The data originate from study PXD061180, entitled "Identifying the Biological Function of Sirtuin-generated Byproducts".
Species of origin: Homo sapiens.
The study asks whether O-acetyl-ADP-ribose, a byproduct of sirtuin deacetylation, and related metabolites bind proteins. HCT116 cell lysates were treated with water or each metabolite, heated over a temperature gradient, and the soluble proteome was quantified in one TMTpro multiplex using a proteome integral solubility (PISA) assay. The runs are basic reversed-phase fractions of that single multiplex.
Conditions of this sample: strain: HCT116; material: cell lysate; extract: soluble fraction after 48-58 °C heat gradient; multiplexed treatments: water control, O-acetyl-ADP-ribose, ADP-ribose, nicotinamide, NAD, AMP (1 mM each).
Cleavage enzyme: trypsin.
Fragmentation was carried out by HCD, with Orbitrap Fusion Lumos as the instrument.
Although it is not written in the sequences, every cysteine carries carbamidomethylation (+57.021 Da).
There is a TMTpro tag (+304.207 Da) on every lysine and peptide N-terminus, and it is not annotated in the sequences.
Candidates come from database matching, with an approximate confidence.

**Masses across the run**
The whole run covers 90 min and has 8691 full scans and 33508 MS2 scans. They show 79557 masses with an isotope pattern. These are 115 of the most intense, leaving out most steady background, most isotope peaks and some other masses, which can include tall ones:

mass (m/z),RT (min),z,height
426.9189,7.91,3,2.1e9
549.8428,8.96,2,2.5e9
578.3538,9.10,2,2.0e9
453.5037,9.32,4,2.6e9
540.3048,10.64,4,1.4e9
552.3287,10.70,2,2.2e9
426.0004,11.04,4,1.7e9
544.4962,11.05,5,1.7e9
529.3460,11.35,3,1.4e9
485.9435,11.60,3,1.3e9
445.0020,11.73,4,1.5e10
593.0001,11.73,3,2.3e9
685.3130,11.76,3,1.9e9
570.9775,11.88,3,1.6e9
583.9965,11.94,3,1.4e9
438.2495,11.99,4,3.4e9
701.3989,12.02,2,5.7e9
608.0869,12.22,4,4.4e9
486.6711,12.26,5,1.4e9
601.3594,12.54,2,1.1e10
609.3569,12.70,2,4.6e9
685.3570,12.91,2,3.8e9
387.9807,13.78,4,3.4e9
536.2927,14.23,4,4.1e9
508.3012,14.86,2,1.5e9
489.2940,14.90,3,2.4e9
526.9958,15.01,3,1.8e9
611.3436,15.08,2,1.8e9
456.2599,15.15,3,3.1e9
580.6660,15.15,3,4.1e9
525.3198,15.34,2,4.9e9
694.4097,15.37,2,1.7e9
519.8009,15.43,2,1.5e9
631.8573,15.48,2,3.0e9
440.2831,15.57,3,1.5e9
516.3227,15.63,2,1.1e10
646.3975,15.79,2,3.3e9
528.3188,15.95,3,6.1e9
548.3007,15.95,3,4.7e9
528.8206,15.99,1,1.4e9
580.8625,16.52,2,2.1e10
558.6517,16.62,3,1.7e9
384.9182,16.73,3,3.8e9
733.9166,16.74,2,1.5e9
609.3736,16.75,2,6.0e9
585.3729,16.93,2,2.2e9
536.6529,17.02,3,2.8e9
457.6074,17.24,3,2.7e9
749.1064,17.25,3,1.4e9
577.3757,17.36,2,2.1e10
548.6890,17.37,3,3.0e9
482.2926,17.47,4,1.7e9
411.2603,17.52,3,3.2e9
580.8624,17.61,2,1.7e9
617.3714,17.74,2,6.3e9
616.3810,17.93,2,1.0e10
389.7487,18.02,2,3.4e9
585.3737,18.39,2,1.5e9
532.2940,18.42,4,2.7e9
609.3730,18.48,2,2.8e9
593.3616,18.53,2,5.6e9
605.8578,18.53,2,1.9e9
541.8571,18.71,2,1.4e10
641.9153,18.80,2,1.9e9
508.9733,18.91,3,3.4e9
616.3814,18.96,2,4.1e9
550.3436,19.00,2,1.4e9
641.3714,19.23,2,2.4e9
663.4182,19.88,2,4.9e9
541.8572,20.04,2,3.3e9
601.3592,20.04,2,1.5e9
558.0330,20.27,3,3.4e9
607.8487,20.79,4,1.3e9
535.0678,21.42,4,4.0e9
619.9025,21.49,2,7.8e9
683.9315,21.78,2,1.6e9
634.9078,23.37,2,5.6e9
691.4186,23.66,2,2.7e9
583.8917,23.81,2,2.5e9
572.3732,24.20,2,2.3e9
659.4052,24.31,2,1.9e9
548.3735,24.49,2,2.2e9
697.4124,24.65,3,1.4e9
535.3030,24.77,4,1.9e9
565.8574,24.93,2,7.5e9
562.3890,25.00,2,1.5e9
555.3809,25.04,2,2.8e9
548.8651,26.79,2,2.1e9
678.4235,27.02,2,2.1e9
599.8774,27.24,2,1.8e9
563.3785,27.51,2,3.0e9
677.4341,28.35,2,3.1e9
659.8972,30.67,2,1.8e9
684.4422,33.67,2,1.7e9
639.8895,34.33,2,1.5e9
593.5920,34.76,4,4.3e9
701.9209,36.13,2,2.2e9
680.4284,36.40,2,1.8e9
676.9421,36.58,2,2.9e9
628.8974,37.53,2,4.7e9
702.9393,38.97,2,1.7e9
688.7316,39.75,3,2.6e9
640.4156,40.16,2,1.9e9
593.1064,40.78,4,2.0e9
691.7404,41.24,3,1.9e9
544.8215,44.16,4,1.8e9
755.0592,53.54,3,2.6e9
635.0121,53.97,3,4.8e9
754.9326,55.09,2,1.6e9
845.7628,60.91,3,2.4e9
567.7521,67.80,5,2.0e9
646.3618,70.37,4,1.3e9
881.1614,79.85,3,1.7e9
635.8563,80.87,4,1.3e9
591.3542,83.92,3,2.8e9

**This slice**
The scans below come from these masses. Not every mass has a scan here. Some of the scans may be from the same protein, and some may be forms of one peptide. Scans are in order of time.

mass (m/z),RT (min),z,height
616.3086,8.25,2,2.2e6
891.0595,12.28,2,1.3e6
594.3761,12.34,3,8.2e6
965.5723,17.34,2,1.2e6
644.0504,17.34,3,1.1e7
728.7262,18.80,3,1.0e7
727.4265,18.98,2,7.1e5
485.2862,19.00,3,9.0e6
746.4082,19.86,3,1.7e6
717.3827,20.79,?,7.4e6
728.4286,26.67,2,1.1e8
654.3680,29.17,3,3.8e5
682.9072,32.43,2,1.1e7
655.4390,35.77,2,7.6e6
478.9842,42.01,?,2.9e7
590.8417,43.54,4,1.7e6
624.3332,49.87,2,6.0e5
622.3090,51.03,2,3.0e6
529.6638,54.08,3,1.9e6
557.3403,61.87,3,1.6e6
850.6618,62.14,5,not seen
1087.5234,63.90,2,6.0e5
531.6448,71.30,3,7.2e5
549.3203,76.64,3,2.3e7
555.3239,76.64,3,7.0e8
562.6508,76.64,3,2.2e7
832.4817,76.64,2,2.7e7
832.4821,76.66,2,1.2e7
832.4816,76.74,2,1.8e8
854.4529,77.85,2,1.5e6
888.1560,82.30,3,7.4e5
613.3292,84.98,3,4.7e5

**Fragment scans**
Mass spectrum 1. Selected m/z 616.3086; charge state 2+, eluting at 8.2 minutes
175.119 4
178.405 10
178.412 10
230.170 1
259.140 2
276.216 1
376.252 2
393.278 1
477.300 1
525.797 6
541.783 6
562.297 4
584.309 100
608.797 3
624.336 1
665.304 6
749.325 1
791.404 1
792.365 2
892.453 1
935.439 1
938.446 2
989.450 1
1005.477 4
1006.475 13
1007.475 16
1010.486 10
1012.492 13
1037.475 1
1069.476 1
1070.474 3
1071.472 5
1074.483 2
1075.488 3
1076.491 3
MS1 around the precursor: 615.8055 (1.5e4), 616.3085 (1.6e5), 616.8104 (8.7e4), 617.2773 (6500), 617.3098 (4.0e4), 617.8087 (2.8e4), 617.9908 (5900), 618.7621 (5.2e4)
Hits:
#1 ATM(+15.99)CATTR (prob. 0.55)
From: Serine--tRNA ligase, cytoplasmic (SARS1, P49591), if the peptide is right
Identified fragments: y1 = 175.119, y2-NH3 = 259.140, b1 = 376.252, b2 = 477.300, p-CH4SO(2+) = 584.309, b3 = 624.336, b5-CH4SO = 791.404, y7-CH4SO = 792.365, b6-CH4SO = 892.453, b6-H2O = 938.446

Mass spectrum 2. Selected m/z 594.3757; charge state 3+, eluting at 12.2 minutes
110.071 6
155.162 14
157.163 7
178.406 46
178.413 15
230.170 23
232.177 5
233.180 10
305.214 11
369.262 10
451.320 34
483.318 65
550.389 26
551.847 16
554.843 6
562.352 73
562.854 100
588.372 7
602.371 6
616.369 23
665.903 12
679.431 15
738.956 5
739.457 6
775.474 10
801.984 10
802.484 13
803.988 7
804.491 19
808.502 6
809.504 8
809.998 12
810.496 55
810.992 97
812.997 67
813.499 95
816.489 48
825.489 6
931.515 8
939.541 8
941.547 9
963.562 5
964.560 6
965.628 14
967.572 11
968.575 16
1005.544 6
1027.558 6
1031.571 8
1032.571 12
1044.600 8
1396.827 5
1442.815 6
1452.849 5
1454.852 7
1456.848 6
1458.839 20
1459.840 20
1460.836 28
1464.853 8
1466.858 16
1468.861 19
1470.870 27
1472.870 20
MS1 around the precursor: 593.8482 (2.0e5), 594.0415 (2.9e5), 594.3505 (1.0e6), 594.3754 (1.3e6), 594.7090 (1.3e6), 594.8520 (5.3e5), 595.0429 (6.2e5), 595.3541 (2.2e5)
Hits:
#1 KLDHEVK (prob. 0.99)
From: Biogenesis of lysosome-related organelles complex 1 subunit 1 (BLOC1S1, P78537)
Identified fragments: imm H = 110.071, whole tag = 305.214, b1(2+) = 369.262, y1 = 451.320, b3(2+) = 483.318, y2 = 550.389, b4(2+) = 551.847, p-H2O(3+) = 588.372, b5(2+) = 616.369, b6(2+) = 665.903, y3 = 679.431, y4 = 816.489, y5 = 931.515, b3 = 965.628, y6 = 1044.600

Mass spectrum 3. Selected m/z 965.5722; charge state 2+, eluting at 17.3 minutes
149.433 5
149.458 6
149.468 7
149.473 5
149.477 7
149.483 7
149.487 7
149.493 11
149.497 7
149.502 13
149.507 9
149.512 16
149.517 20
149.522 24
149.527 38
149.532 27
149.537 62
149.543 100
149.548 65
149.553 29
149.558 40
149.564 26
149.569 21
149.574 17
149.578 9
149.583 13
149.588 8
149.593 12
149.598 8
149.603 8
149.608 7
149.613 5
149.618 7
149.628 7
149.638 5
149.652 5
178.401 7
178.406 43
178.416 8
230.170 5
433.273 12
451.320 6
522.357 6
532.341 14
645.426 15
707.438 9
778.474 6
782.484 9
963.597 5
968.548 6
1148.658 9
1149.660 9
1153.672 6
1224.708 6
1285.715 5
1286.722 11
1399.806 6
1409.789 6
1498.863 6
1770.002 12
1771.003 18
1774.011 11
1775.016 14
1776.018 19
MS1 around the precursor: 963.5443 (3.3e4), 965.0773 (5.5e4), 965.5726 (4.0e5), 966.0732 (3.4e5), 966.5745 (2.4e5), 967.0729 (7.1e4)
Hits:
#1 QVLHGEALAGQAK (prob. 0.90)
From: Adenylyltransferase and sulfurtransferase MOCS3 (MOCS3, O95396)
Identified fragments: b1 = 433.273, y1 = 451.320, y2 = 522.357, b2 = 532.341, b3 = 645.426, y4 = 707.438, y5 = 778.474, b4 = 782.484, b6 = 968.548, y9 = 1148.658, y9+i = 1149.660, y10 = 1285.715

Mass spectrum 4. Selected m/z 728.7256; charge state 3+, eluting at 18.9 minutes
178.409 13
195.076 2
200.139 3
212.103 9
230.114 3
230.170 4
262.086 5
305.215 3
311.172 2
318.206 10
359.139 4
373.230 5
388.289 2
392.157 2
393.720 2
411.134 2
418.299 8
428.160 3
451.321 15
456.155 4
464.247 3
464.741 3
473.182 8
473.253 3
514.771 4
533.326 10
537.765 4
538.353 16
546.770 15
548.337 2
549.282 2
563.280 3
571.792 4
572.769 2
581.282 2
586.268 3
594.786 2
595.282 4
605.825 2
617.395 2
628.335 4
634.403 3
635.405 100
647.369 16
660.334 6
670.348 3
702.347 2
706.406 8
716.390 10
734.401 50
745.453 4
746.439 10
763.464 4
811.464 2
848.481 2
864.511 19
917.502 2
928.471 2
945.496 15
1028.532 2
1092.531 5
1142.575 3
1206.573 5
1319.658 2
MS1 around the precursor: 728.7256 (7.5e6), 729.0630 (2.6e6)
Hits: no reliable match

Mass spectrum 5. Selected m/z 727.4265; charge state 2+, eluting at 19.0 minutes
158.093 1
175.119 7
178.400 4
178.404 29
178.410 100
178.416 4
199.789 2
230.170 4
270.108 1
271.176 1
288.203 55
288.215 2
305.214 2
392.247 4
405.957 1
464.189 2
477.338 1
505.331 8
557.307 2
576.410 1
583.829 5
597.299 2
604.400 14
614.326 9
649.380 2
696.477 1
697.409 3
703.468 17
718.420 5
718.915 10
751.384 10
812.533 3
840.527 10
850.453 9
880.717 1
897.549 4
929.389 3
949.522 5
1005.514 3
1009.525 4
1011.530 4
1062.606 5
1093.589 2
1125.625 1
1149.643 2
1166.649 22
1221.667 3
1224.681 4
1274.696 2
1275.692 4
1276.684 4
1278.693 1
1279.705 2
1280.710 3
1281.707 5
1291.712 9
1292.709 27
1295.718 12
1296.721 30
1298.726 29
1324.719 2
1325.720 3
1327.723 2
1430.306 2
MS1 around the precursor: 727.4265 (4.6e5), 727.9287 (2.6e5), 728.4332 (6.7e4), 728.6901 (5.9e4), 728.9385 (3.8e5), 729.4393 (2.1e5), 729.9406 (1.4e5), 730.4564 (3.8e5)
Hits:
#1 SLVVHGPGDLR (prob. 0.99)
From: Sorbitol dehydrogenase (SORD, Q00796)
Identified fragments: y1-NH3 = 158.093, y1 = 175.119, PGD internal = 270.108, y2-NH3 = 271.176, y2 = 288.203, whole tag = 305.214, b1 = 392.247, a2 = 477.338, b2 = 505.331, y5 = 557.307, a3 = 576.410, b9(2+) = 583.829, y6-NH3 = 597.299, b3 = 604.400, y6 = 614.326, b4 = 703.468, p-H2O(2+) = 718.420, p-NH3(2+) = 718.915, y7 = 751.384, a5 = 812.533, b5 = 840.527, y8 = 850.453, b6 = 897.549, y9 = 949.522, y10 = 1062.606, b9 = 1166.649

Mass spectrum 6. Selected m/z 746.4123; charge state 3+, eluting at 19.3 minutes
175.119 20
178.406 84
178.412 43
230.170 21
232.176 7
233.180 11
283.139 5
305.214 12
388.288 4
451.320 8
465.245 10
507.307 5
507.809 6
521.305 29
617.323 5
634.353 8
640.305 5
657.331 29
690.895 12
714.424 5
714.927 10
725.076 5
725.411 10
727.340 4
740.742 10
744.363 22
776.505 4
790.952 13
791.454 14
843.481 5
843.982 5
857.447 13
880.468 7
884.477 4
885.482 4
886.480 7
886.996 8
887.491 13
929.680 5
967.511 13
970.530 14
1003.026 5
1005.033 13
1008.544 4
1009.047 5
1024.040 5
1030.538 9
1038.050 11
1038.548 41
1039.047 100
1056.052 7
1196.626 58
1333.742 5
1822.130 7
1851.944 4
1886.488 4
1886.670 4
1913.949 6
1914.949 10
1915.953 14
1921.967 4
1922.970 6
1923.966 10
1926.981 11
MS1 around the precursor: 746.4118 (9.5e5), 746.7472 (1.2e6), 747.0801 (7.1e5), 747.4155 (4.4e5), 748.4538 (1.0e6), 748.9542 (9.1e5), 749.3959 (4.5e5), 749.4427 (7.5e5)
Hits:
#1 CSGKPELLSPGQAER (prob. 0.99)
From: G protein-regulated inducer of neurite outgrowth 1 (GPRIN1, Q7Z2K8)
Identified fragments: y1 = 175.119, PGQ internal = 283.139, whole tag = 305.214, b1 = 465.245, b4(2+) = 521.305, b6(2+) = 634.353, y6-NH3 = 640.305, y6 = 657.331, b7(2+) = 690.895, y7-NH3 = 727.340, p-NH3(3+) = 740.742, y7 = 744.363, b9(2+) = 790.952, b9(2+)+i = 791.454, y13(2+) = 843.481, y13(2+)+i = 843.982, y8 = 857.447, y14(2+) = 886.996, y14(2+)+i = 887.491, y9 = 970.530, y11 = 1196.626

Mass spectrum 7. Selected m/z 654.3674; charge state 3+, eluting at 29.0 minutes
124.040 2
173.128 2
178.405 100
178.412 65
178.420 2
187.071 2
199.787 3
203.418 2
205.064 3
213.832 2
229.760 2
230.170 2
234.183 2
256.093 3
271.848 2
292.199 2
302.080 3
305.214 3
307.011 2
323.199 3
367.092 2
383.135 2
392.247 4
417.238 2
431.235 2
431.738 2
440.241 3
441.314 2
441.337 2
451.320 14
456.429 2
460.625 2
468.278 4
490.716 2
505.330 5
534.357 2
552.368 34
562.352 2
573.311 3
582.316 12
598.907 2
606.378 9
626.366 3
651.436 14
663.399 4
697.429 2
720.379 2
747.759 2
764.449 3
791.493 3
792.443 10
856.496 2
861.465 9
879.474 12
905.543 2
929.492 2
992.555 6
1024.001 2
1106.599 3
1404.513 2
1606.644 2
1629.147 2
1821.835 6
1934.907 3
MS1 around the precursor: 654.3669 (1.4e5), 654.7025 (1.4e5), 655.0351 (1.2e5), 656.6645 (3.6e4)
Hits:
#1 SLTGESLNGM(+15.99)VTK (prob. 0.99)
From: Probable helicase with zinc finger domain (HELZ, P42694)
Identified fragments: whole tag = 305.214, b1 = 392.247, y1 = 451.320, b2 = 505.330, y2-H2O = 534.357, y2 = 552.368, b3 = 606.378, y3 = 651.436, b4 = 663.399, y11-NH3(2+) = 720.379, a5 = 764.449, y5-CH4SO = 791.493, b5 = 792.443, b6-H2O = 861.465, b6 = 879.474, y6-CH4SO = 905.543, b7 = 992.555, b8 = 1106.599

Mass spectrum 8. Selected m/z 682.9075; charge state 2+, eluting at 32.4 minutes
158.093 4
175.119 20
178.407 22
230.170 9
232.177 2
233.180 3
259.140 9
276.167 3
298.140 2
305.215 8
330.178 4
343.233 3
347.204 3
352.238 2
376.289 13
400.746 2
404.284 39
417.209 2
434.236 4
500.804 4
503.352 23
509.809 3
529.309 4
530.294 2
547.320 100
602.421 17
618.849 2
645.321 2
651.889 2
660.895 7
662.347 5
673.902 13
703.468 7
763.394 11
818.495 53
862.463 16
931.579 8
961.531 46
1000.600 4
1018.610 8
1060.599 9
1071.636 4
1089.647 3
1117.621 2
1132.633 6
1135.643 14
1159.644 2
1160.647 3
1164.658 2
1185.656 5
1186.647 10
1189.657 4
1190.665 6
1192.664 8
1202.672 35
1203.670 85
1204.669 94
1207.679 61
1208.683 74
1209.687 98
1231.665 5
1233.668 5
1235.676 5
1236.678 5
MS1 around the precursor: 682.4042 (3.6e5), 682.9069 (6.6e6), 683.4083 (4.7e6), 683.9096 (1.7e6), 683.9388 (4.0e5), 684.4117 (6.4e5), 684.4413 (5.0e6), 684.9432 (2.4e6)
Hits:
#1 VVVTDLSATR (prob. 0.99)
From: Sorbitol dehydrogenase (SORD, Q00796)
Identified fragments: y1-NH3 = 158.093, y1 = 175.119, y2-NH3 = 259.140, y2 = 276.167, whole tag = 305.215, y3-NH3 = 330.178, y3 = 347.204, a1 = 376.289, b1 = 404.284, y4-NH3 = 417.209, y4 = 434.236, b2 = 503.352, y5-H2O = 529.309, y5-NH3 = 530.294, y5 = 547.320, b3 = 602.421, y6-NH3 = 645.321, y6 = 662.347, p-H2O(2+) = 673.902, b4 = 703.468, y7 = 763.394, b5 = 818.495, y8 = 862.463, b6 = 931.579, y9 = 961.531, b7-H2O = 1000.600, b7 = 1018.610, b8-H2O = 1071.636, b8 = 1089.647

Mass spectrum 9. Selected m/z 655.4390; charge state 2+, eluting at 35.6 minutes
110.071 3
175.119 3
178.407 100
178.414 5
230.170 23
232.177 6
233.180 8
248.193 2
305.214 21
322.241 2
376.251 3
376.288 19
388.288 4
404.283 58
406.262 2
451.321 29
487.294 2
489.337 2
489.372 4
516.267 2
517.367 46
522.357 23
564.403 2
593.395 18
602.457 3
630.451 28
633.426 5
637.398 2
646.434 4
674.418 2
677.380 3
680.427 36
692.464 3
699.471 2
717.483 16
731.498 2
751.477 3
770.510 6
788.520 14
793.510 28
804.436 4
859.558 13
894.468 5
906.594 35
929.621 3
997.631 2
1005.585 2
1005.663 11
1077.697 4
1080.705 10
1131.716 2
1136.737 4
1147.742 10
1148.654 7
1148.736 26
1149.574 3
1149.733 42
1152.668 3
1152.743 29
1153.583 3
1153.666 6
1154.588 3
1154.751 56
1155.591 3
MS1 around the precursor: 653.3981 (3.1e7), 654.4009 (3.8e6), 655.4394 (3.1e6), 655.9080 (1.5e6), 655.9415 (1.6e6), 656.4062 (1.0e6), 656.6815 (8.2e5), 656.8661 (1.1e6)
Hits:
#1 VIISAAK (prob. 0.99)
From: DNA polymerase delta catalytic subunit (POLD1, P28340)
Identified fragments: whole tag = 305.214, a1 = 376.288, b1 = 404.283, y1 = 451.321, a2 = 489.372, b2 = 517.367, y2 = 522.357, y3 = 593.395, a3 = 602.457, b3 = 630.451, p-H2O(2+) = 646.434, y4 = 680.427, b4-H2O = 699.471, b4 = 717.483, b5-H2O = 770.510, b5 = 788.520, y5 = 793.510, b6 = 859.558, y6 = 906.594

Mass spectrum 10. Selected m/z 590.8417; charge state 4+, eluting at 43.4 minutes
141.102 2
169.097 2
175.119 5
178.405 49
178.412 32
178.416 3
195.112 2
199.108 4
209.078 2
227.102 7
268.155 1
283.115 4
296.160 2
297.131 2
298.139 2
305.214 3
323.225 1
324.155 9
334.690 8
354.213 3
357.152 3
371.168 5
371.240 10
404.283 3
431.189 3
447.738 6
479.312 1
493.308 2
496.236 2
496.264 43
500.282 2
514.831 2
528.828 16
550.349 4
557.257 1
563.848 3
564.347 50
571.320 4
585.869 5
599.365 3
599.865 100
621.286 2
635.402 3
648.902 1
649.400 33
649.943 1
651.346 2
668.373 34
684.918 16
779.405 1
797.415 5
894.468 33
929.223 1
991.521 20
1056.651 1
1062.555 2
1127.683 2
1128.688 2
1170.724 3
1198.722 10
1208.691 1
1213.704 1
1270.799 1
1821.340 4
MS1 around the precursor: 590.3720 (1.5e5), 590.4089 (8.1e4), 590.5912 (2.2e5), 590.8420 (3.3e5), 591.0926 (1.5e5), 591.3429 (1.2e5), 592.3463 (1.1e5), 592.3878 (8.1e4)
Hits:
#1 VRPGSALAAAVAPPEPAEPVR as its M+1 isotope (prob. 0.99)
From: G protein-regulated inducer of neurite outgrowth 1 (GPRIN1, Q7Z2K8)
Identified fragments: AP-CO internal = 141.102, AP internal = 169.097, y1 = 175.119, PP internal = 195.112, PE-CO internal = 199.108, PE internal = 227.102, EPA internal = 298.139, whole tag = 305.214, PPE internal = 324.155, y6(2+) = 334.690, y3-NH3 = 354.213, y3 = 371.240, b1 = 404.283, y8(2+) = 447.738, b7(2+) = 493.308, y9(2+) = 496.264, y4 = 500.282, b8(2+) = 528.828, b9(2+) = 564.347, y5 = 571.320, b10(2+) = 599.865, PPEPAE internal = 621.286, b11(2+) = 649.400, y6-NH3 = 651.346, y6 = 668.373, b12(2+) = 684.918, y7-H2O = 779.405, y7 = 797.415, y8 = 894.468, y9 = 991.521, b8 = 1056.651, y10 = 1062.555, b9 = 1127.683, b9+i = 1128.688, a10 = 1170.724, b10 = 1198.722

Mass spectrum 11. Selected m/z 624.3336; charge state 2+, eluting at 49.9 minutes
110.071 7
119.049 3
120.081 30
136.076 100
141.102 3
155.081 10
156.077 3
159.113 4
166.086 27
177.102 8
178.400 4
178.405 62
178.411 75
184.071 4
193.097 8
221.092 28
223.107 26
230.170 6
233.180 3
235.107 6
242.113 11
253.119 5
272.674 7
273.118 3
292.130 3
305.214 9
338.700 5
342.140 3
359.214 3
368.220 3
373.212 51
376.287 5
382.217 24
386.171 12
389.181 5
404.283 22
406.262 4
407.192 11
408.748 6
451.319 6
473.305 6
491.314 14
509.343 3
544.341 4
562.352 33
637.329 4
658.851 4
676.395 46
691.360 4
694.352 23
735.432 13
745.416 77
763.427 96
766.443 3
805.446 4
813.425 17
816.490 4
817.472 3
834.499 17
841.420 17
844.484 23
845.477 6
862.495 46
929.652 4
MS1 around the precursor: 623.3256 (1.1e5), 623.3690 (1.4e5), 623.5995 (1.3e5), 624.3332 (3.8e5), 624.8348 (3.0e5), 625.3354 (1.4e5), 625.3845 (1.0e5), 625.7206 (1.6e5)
Hits:
#1 VSANSVYGF (prob. 0.99)
From: DNA polymerase delta catalytic subunit (POLD1, P28340)
Identified fragments: imm F = 120.081, imm Y = 136.076, y1 = 166.086, YG-CO internal = 193.097, YG internal = 221.092, y2 = 223.107, SAN internal = 273.118, whole tag = 305.214, a1 = 376.287, y3 = 386.171, b1 = 404.283, SVYG internal = 407.192, b2-H2O = 473.305, b2 = 491.314, b3-H2O = 544.341, b3 = 562.352, b4 = 676.395, a5 = 735.432, b5-H2O = 745.416, b5 = 763.427, a6 = 834.499, b6-H2O = 844.484, b6 = 862.495

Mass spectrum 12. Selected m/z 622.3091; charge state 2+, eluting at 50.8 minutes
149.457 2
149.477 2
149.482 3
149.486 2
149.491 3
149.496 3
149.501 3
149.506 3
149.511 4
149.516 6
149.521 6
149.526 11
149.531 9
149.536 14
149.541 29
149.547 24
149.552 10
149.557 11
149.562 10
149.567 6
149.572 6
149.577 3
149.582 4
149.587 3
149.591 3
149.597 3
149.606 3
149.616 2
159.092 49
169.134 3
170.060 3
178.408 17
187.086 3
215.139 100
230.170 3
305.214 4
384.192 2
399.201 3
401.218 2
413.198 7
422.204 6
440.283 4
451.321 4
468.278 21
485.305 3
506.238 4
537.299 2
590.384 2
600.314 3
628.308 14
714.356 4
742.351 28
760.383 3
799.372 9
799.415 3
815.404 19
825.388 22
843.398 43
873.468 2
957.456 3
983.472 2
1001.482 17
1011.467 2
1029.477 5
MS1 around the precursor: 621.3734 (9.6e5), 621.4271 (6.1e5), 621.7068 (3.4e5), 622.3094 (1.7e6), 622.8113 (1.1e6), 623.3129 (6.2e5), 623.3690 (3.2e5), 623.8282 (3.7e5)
Hits:
#1 YCNTWPV (prob. 0.95)
From: Sorbitol dehydrogenase (SORD, Q00796)
Identified fragments: imm W = 159.092, y2 = 215.139, whole tag = 305.214, y3 = 401.218, a1 = 440.283, b1 = 468.278, a2 = 600.314, b2 = 628.308, a3 = 714.356, b3 = 742.351, a4 = 815.404, b4-H2O = 825.388, b4 = 843.398, a5 = 1001.482, b5-H2O = 1011.467, b5 = 1029.477

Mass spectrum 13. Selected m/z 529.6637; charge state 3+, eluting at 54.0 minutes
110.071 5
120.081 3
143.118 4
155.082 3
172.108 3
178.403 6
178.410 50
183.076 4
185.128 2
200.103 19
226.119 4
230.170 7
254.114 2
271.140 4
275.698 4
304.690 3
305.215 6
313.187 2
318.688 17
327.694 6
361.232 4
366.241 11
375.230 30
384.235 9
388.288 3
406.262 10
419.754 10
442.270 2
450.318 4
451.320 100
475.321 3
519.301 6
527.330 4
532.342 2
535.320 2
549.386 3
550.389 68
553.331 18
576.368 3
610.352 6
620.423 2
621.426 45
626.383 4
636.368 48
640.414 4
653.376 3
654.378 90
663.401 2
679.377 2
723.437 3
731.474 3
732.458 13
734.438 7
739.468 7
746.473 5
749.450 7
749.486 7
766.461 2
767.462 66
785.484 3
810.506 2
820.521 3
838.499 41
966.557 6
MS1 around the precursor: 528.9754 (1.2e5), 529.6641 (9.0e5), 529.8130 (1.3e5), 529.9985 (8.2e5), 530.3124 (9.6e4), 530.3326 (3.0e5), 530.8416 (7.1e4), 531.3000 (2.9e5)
Hits:
#1 TFTLAQAVK (prob. 0.99)
From: Probable helicase with zinc finger domain (HELZ, P42694)
Identified fragments: imm F = 120.081, AQ-CO internal = 172.108, LA internal = 185.128, AQ internal = 200.103, AQA internal = 271.140, y2(2+) = 275.698, whole tag = 305.215, LAQ internal = 313.187, b1 = 406.262, y1 = 451.320, b2-H2O = 535.320, y2 = 550.389, b2 = 553.331, y3 = 621.426, a3 = 626.383, b3-H2O = 636.368, b3 = 654.378, y4-H2O = 731.474, y4-NH3 = 732.458, a4 = 739.468, b4-H2O = 749.450, y4 = 749.486, b4 = 767.462, a5 = 810.506, y5 = 820.521, b5 = 838.499, b6 = 966.557

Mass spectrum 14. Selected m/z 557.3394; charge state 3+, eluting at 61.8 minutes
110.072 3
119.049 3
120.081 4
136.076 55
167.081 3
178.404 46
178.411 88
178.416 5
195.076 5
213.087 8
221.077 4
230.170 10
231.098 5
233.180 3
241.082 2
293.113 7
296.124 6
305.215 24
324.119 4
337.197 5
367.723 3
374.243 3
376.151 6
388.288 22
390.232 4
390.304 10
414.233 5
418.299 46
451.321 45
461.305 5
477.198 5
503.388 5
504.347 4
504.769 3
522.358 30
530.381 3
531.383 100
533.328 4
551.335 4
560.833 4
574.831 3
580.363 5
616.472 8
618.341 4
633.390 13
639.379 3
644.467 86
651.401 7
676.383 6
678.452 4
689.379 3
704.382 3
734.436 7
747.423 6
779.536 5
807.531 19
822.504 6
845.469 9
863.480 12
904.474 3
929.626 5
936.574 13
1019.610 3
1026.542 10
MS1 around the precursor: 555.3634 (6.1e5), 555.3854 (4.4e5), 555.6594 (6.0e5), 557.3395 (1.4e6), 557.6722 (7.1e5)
Hits:
#1 LLIYET(-18.01)EAK (prob. 0.85)
#2 LLIYETE(-18.01)AK (prob. 0.05)
From: RNA-binding protein 25 (RBM25, P49756)
Identified fragments, assuming the first: imm Y = 136.076, ET(-18.01)-H2O internal = 195.076, ET(-18.01) internal = 213.087, YE internal = 293.113, whole tag = 305.215, y4(2+) = 367.723, YET(-18.01) internal = 376.151, a1 = 390.304, b1 = 418.299, y1 = 451.321, a2 = 503.388, y2-H2O = 504.347, y6-H2O(2+) = 504.769, y2 = 522.358, b2 = 531.383, p-H2O(3+) = 551.335, a3 = 616.472, y8-NH3(2+) = 618.341, y3-H2O = 633.390, b3 = 644.467, y3 = 651.401, y4 = 734.436, a4 = 779.536, b4 = 807.531, y5-H2O = 845.469, y5 = 863.480, b5 = 936.574, b6 = 1019.610, y6 = 1026.542

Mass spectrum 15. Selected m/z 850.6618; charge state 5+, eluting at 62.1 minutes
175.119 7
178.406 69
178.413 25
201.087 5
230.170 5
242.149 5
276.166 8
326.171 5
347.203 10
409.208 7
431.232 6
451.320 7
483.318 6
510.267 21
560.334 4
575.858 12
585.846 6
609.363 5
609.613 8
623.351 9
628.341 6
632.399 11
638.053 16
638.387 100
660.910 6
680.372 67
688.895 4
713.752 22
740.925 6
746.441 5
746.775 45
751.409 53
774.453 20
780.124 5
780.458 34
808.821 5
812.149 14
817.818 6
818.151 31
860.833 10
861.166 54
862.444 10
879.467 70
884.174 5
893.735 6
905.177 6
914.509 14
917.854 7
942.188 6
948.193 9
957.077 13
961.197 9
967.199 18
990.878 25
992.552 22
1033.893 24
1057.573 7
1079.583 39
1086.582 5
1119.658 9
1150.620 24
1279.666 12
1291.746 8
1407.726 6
Hits:
#1 KVEGQLGCKPEVTIECTGAEASIQAGIYATR (prob. 0.99)
From: Sorbitol dehydrogenase (SORD, Q00796)
Identified fragments: y1 = 175.119, AE internal = 201.087, QL internal = 242.149, y2 = 276.166, PEV internal = 326.171, y3 = 347.203, y8-H2O(2+) = 431.232, b3(2+) = 483.318, y4 = 510.267, b5(2+) = 575.858, y5 = 623.351, b6(2+) = 632.399, b9(3+) = 638.387, b7(2+) = 660.910, y6 = 680.372, b11(3+) = 713.752, b8(2+) = 740.925, b12(3+) = 746.775, y7 = 751.409, b13(3+) = 780.458, b14(3+) = 818.151, b15(3+) = 861.166, y8-NH3 = 862.444, y8 = 879.467, b16(3+) = 914.509, b17(3+) = 948.193, b9(2+) = 957.077, b18(3+) = 967.199, b19(3+) = 990.878, y9 = 992.552, b20(3+) = 1033.893, b21(3+) = 1057.573, y10 = 1079.583, b22(3+) = 1086.582, b12(2+) = 1119.658, y11 = 1150.620, y12 = 1279.666, y14 = 1407.726

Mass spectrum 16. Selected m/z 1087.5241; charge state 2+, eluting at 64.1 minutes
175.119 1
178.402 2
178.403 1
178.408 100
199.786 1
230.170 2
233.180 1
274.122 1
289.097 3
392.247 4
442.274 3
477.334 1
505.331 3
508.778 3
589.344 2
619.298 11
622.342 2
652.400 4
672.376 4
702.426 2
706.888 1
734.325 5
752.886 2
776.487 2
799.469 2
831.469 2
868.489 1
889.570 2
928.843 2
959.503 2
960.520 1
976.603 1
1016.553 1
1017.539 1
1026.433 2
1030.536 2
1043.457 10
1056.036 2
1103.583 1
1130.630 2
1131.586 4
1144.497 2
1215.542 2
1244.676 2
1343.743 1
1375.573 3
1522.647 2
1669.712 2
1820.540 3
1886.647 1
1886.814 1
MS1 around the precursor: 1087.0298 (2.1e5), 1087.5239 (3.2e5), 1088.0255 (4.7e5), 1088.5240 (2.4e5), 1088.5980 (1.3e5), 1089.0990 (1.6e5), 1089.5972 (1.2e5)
Hits:
#1 SIFFCATPPDDGNLCR (prob. 0.99)
From: Sorbitol dehydrogenase (SORD, Q00796)
Identified fragments: y1 = 175.119, b1 = 392.247, a2 = 477.334, b2 = 505.331, y5 = 619.298, b3 = 652.400, y6 = 734.325, b4 = 799.469, b5 = 959.503, y9-NH3 = 1026.433, b6 = 1030.536, y9 = 1043.457, a7 = 1103.583, b7 = 1131.586, y10 = 1144.497, y11 = 1215.542, y12 = 1375.573, y13 = 1522.647, y14 = 1669.712

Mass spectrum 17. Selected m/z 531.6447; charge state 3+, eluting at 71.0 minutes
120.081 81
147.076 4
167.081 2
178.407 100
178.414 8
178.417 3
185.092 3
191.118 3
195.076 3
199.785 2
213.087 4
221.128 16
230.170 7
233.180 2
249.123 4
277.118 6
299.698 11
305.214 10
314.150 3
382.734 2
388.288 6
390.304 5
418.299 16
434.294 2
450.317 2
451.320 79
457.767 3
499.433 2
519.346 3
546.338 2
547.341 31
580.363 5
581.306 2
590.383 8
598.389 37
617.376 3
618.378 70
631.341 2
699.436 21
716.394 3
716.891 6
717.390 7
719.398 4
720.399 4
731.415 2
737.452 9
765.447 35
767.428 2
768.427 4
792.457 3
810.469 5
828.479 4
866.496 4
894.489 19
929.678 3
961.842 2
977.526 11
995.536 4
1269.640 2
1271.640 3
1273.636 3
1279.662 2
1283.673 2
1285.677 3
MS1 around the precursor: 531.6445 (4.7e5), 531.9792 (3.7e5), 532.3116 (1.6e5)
Hits:
#1 LEAFETFK (prob. 0.99)
From: Sorbitol dehydrogenase (SORD, Q00796)
Identified fragments: imm F = 120.081, TF-CO internal = 221.128, TF internal = 249.123, FE internal = 277.118, y2(2+) = 299.698, whole tag = 305.214, a1 = 390.304, b1 = 418.299, y1-NH3 = 434.294, y1 = 451.320, a2 = 519.346, b2 = 547.341, a3 = 590.383, y2 = 598.389, b3 = 618.378, y3 = 699.436, a4 = 737.452, b4 = 765.447, y4-H2O = 810.469, y4 = 828.479, a5 = 866.496, b5 = 894.489, b6-H2O = 977.526, b6 = 995.536

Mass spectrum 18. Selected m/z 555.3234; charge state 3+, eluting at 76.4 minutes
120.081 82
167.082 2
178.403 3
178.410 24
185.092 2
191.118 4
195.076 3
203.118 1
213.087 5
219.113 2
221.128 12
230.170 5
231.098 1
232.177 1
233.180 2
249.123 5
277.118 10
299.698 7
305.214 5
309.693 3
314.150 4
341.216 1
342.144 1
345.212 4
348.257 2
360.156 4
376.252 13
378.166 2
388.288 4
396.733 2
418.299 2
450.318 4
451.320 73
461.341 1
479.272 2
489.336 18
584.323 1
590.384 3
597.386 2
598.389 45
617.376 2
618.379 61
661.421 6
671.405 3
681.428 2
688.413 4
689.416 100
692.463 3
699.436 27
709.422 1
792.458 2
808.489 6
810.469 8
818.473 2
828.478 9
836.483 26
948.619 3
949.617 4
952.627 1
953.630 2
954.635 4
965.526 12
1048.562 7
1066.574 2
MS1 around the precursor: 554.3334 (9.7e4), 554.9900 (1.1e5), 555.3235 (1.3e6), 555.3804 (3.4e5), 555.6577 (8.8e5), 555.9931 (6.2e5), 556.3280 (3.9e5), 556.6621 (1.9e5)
Compared with scan 17, the neutral mass is about 71.04 Da heavier. Recurring here: that scan's y1, y2, y2(2+), y3 and y4. Moved by the same mass: that scan's b1 to 489.336 (b2 here), b2 to 618.379 (b3 here), b3 to 689.416 (b4 here), b4 to 836.483 (b5 here), b5 to 965.526 (b6 here).
Hits:
#1 ALEAFETFK (prob. 0.99)
From: Sorbitol dehydrogenase (SORD, Q00796)
Identified fragments: imm F = 120.081, AF-CO internal = 191.118, ET-H2O internal = 213.087, AF internal = 219.113, TF-CO internal = 221.128, ET internal = 231.098, TF internal = 249.123, FE internal = 277.118, y2(2+) = 299.698, whole tag = 305.214, y3-H2O(2+) = 341.216, a1 = 348.257, FET-H2O internal = 360.156, b1 = 376.252, FET internal = 378.166, y1 = 451.320, a2 = 461.341, y5-H2O(2+) = 479.272, b2 = 489.336, a3 = 590.384, y2 = 598.389, b3 = 618.379, a4 = 661.421, b4-H2O = 671.405, y3-H2O = 681.428, b4 = 689.416, y3 = 699.436, a5 = 808.489, y4-H2O = 810.469, b5-H2O = 818.473, y4 = 828.478, b5 = 836.483, b6 = 965.526, b7-H2O = 1048.562, b7 = 1066.574

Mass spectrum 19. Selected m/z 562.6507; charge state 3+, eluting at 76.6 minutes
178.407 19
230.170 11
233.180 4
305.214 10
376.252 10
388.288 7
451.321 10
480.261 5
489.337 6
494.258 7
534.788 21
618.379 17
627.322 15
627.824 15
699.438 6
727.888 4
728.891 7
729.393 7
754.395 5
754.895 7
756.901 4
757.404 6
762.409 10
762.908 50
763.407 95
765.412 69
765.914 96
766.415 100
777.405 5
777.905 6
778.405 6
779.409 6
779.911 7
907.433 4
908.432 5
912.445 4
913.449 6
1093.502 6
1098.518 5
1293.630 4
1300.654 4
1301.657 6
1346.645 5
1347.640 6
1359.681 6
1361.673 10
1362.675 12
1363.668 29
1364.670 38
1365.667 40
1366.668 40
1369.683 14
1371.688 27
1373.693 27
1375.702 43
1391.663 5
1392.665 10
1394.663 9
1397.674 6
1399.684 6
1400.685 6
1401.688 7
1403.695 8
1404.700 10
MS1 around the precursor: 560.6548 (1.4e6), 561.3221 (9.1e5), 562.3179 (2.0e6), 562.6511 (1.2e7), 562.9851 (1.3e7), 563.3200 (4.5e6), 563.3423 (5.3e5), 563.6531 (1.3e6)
Hits: not identified

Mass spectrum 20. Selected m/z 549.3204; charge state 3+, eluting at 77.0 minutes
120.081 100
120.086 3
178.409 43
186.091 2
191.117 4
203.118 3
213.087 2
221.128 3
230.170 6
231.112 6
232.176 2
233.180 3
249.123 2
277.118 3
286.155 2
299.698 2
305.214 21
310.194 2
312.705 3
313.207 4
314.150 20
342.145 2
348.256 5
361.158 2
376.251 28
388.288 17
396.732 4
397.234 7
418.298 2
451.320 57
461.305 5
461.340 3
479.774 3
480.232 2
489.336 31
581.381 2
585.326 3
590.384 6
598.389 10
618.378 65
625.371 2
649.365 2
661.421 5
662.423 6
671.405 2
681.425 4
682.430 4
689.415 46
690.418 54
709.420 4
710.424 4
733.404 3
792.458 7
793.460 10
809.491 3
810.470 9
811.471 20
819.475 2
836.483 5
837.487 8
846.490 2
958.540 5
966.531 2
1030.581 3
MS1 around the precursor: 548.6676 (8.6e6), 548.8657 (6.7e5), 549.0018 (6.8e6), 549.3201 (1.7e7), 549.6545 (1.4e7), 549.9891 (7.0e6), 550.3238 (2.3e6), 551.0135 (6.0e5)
Relative to scan 18, this peptide measures about 18.01 Da lighter. Shared peaks include that scan's b1, b2, b3, b4, b5, y1, y2 and y2(2+). Moved by the same mass: that scan's y3 to 681.425, y4 to 810.470.
Hits:
#1 ALEAFET(-18.01)FK (prob. 0.80)
#2 ALEAFE(-18.01)TFK (prob. 0.10)
From: Sorbitol dehydrogenase (SORD, Q00796)
Identified fragments, assuming the first: imm F = 120.081, T(-18.01)F-CO internal = 203.118, ET(-18.01) internal = 213.087, T(-18.01)F internal = 231.112, FE-CO internal = 249.123, FE internal = 277.118, y2(2+) = 299.698, whole tag = 305.214, a1 = 348.256, b1 = 376.251, y4-H2O(2+) = 396.732, y1 = 451.320, a2 = 461.340, b2 = 489.336, a3 = 590.384, y2 = 598.389, b3 = 618.378, a4 = 661.421, b4-H2O = 671.405, y3 = 681.425, b4 = 689.415, y4-H2O = 792.458, y4 = 810.470, b5 = 836.483

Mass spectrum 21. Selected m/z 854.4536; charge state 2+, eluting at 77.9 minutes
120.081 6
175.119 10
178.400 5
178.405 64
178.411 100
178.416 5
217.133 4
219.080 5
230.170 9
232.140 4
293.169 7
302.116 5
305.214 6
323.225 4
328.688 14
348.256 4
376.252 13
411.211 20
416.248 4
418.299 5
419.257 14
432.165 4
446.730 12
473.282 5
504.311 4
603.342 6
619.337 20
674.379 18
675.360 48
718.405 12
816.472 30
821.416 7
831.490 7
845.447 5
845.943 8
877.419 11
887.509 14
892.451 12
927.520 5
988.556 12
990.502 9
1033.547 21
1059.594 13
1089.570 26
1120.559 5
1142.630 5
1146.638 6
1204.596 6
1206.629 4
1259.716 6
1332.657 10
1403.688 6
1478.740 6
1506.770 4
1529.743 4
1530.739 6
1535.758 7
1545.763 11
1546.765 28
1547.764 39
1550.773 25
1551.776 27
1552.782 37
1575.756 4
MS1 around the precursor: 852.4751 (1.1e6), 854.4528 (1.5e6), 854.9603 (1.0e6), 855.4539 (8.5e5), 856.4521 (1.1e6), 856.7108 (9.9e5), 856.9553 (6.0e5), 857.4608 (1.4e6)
Hits:
#1 AQDVISDLLCNR (prob. 0.99)
From: DNA polymerase delta catalytic subunit (POLD1, P28340)
Identified fragments: y1 = 175.119, whole tag = 305.214, a1 = 348.256, b1 = 376.252, y3-NH3 = 432.165, b2 = 504.311, b3 = 619.337, y5 = 675.360, b4 = 718.405, b5 = 831.490, p-H2O(2+) = 845.447, p-NH3(2+) = 845.943, y7 = 877.419, y8 = 990.502, b7 = 1033.547, y9 = 1089.570, b8 = 1146.638, y10 = 1204.596, b9 = 1259.716, y11 = 1332.657

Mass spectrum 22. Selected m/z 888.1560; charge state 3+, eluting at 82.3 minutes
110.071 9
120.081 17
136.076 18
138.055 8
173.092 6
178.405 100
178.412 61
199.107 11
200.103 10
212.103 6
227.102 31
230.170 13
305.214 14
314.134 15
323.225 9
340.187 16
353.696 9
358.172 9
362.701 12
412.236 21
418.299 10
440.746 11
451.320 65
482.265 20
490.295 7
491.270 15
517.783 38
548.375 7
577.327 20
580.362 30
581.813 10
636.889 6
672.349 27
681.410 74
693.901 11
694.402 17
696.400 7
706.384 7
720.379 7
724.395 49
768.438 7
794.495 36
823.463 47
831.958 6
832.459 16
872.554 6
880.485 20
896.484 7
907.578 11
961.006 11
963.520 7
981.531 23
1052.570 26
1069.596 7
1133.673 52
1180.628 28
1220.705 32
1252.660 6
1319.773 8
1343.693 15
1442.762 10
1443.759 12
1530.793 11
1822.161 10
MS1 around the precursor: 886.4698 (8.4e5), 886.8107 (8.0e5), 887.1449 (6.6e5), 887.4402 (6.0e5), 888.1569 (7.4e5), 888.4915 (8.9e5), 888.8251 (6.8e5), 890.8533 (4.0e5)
Hits:
#1 ANSFVGTAQYVSPELLTEK (prob. 0.99)
From: 3-phosphoinositide-dependent protein kinase 1 (PDPK1, O15530) (or a close relative)
Identified fragments: imm F = 120.081, imm Y = 136.076, TA internal = 173.092, PE-CO internal = 199.107, AQ internal = 200.103, PE internal = 227.102, whole tag = 305.214, SPE internal = 314.134, PEL internal = 340.187, GTAQ internal = 358.172, y1 = 451.320, b2 = 490.295, b3 = 577.327, y2 = 580.362, y3 = 681.410, a4 = 696.400, b4-H2O = 706.384, b4 = 724.395, y4 = 794.495, b5 = 823.463, y12-H2O(2+) = 832.459, b6 = 880.485, y5 = 907.578, b7-H2O = 963.520, b7 = 981.531, b8 = 1052.570, y7 = 1133.673, b9 = 1180.628, y8 = 1220.705, y9 = 1319.773, b10 = 1343.693, b11 = 1442.762, b11+i = 1443.759

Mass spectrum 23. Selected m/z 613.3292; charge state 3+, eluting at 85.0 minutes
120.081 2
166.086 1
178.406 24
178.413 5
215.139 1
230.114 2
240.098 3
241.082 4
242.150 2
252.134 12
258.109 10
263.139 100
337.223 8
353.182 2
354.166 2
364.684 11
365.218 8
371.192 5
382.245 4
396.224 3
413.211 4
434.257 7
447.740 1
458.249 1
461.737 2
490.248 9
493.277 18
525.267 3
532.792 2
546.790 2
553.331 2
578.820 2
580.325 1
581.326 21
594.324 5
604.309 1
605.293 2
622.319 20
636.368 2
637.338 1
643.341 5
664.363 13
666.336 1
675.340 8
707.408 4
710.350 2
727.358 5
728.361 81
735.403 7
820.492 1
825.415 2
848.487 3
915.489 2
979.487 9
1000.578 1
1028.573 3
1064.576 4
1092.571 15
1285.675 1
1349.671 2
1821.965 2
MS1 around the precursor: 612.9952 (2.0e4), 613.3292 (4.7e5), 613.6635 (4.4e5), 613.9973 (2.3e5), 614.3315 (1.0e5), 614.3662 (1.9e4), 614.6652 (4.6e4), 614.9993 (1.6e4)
Hits:
#1 EFM(+15.99)PPGLQELIPF (prob. 0.99)
From: Serine--tRNA ligase, cytoplasmic (SARS1, P49591)
Identified fragments: imm F = 120.081, y1 = 166.086, QE-CO internal = 230.114, QE-H2O internal = 240.098, LQ internal = 242.150, PPG internal = 252.134, QE internal = 258.109, y2 = 263.139, LQE-H2O internal = 353.182, PPGL internal = 365.218, LQE internal = 371.192, PGLQ internal = 396.224, b1 = 434.257, PPGLQ internal = 493.277, PGLQE internal = 525.267, a2 = 553.331, b2 = 581.326, PPGLQE internal = 622.319, b3-CH4SO = 664.363, b3-H2O = 710.350, b3 = 728.361, b4 = 825.415, b6-CH4SO = 915.489, b6 = 979.487, b7-CH4SO = 1028.573, a7 = 1064.576, b7 = 1092.571, b9-CH4SO = 1285.675, b9 = 1349.671

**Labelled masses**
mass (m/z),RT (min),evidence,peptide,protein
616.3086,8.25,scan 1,ATM(+15.99)CATTR (uncertain),"SARS1, if the peptide is right"
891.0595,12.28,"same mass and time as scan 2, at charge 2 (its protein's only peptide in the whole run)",KLDHEVK,BLOC1S1 (rests on one peptide)
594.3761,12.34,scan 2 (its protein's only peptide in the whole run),KLDHEVK,BLOC1S1 (rests on one peptide)
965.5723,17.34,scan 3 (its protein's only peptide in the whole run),QVLHGEALAGQAK,MOCS3 (rests on one peptide)
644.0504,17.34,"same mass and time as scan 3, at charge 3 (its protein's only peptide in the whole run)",QVLHGEALAGQAK,MOCS3 (rests on one peptide)
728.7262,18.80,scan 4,unknown,-
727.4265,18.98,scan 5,SLVVHGPGDLR,SORD
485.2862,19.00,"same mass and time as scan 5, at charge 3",SLVVHGPGDLR,SORD
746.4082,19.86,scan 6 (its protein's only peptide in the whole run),CSGKPELLSPGQAER,GPRIN1 (rests on one peptide)
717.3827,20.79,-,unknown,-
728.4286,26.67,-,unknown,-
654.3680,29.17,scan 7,SLTGESLNGM(+15.99)VTK,HELZ
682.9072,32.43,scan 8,VVVTDLSATR,SORD
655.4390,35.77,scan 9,VIISAAK,POLD1
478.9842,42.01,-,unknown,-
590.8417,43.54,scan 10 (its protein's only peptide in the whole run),VRPGSALAAAVAPPEPAEPVR as its M+1 isotope,GPRIN1 (rests on one peptide)
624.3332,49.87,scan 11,VSANSVYGF,POLD1
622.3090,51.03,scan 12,YCNTWPV,SORD
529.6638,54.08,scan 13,TFTLAQAVK,HELZ
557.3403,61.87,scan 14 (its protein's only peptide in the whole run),LLIYET(-18.01)EAK (site uncertain),RBM25 (rests on one peptide)
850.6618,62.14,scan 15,KVEGQLGCKPEVTIECTGAEASIQAGIYATR,SORD
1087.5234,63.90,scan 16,SIFFCATPPDDGNLCR,SORD
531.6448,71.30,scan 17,LEAFETFK,SORD
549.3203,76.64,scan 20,ALEAFET(-18.01)FK (site uncertain),SORD
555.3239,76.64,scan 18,ALEAFETFK,SORD
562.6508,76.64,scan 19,unknown,-
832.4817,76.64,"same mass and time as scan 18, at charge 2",ALEAFETFK,SORD
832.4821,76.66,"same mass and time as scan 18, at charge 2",ALEAFETFK,SORD
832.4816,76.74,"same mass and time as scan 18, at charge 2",ALEAFETFK,SORD
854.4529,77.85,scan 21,AQDVISDLLCNR,POLD1
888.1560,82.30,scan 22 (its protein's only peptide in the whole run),ANSFVGTAQYVSPELLTEK,PDPK1 (or a close relative) (rests on one peptide)
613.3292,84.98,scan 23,EFM(+15.99)PPGLQELIPF,SARS1

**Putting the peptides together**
- Scans 5, 8, 12, 15, 16, 17, 18 and 20: 7 peptides of Sorbitol dehydrogenase (SORD, Q00796). These scans cover residues 11-21, 116-131, 200-209, 235-265, 300-306 and 331-339 of its 357 residues.
- Scans 6 and 10: 2 peptides of G protein-regulated inducer of neurite outgrowth 1 (GPRIN1, Q7Z2K8). These scans cover residues 428-442 and 891-911 of its 1008 residues.
- Scans 7 and 13: 2 peptides of Probable helicase with zinc finger domain (HELZ, P42694). These scans cover residues 118-130 and 675-683 of its 1942 residues.
- Scans 9, 11 and 21: 3 peptides of DNA polymerase delta catalytic subunit (POLD1, P28340). These scans cover residues 695-703, 864-875 and 925-931 of its 1107 residues.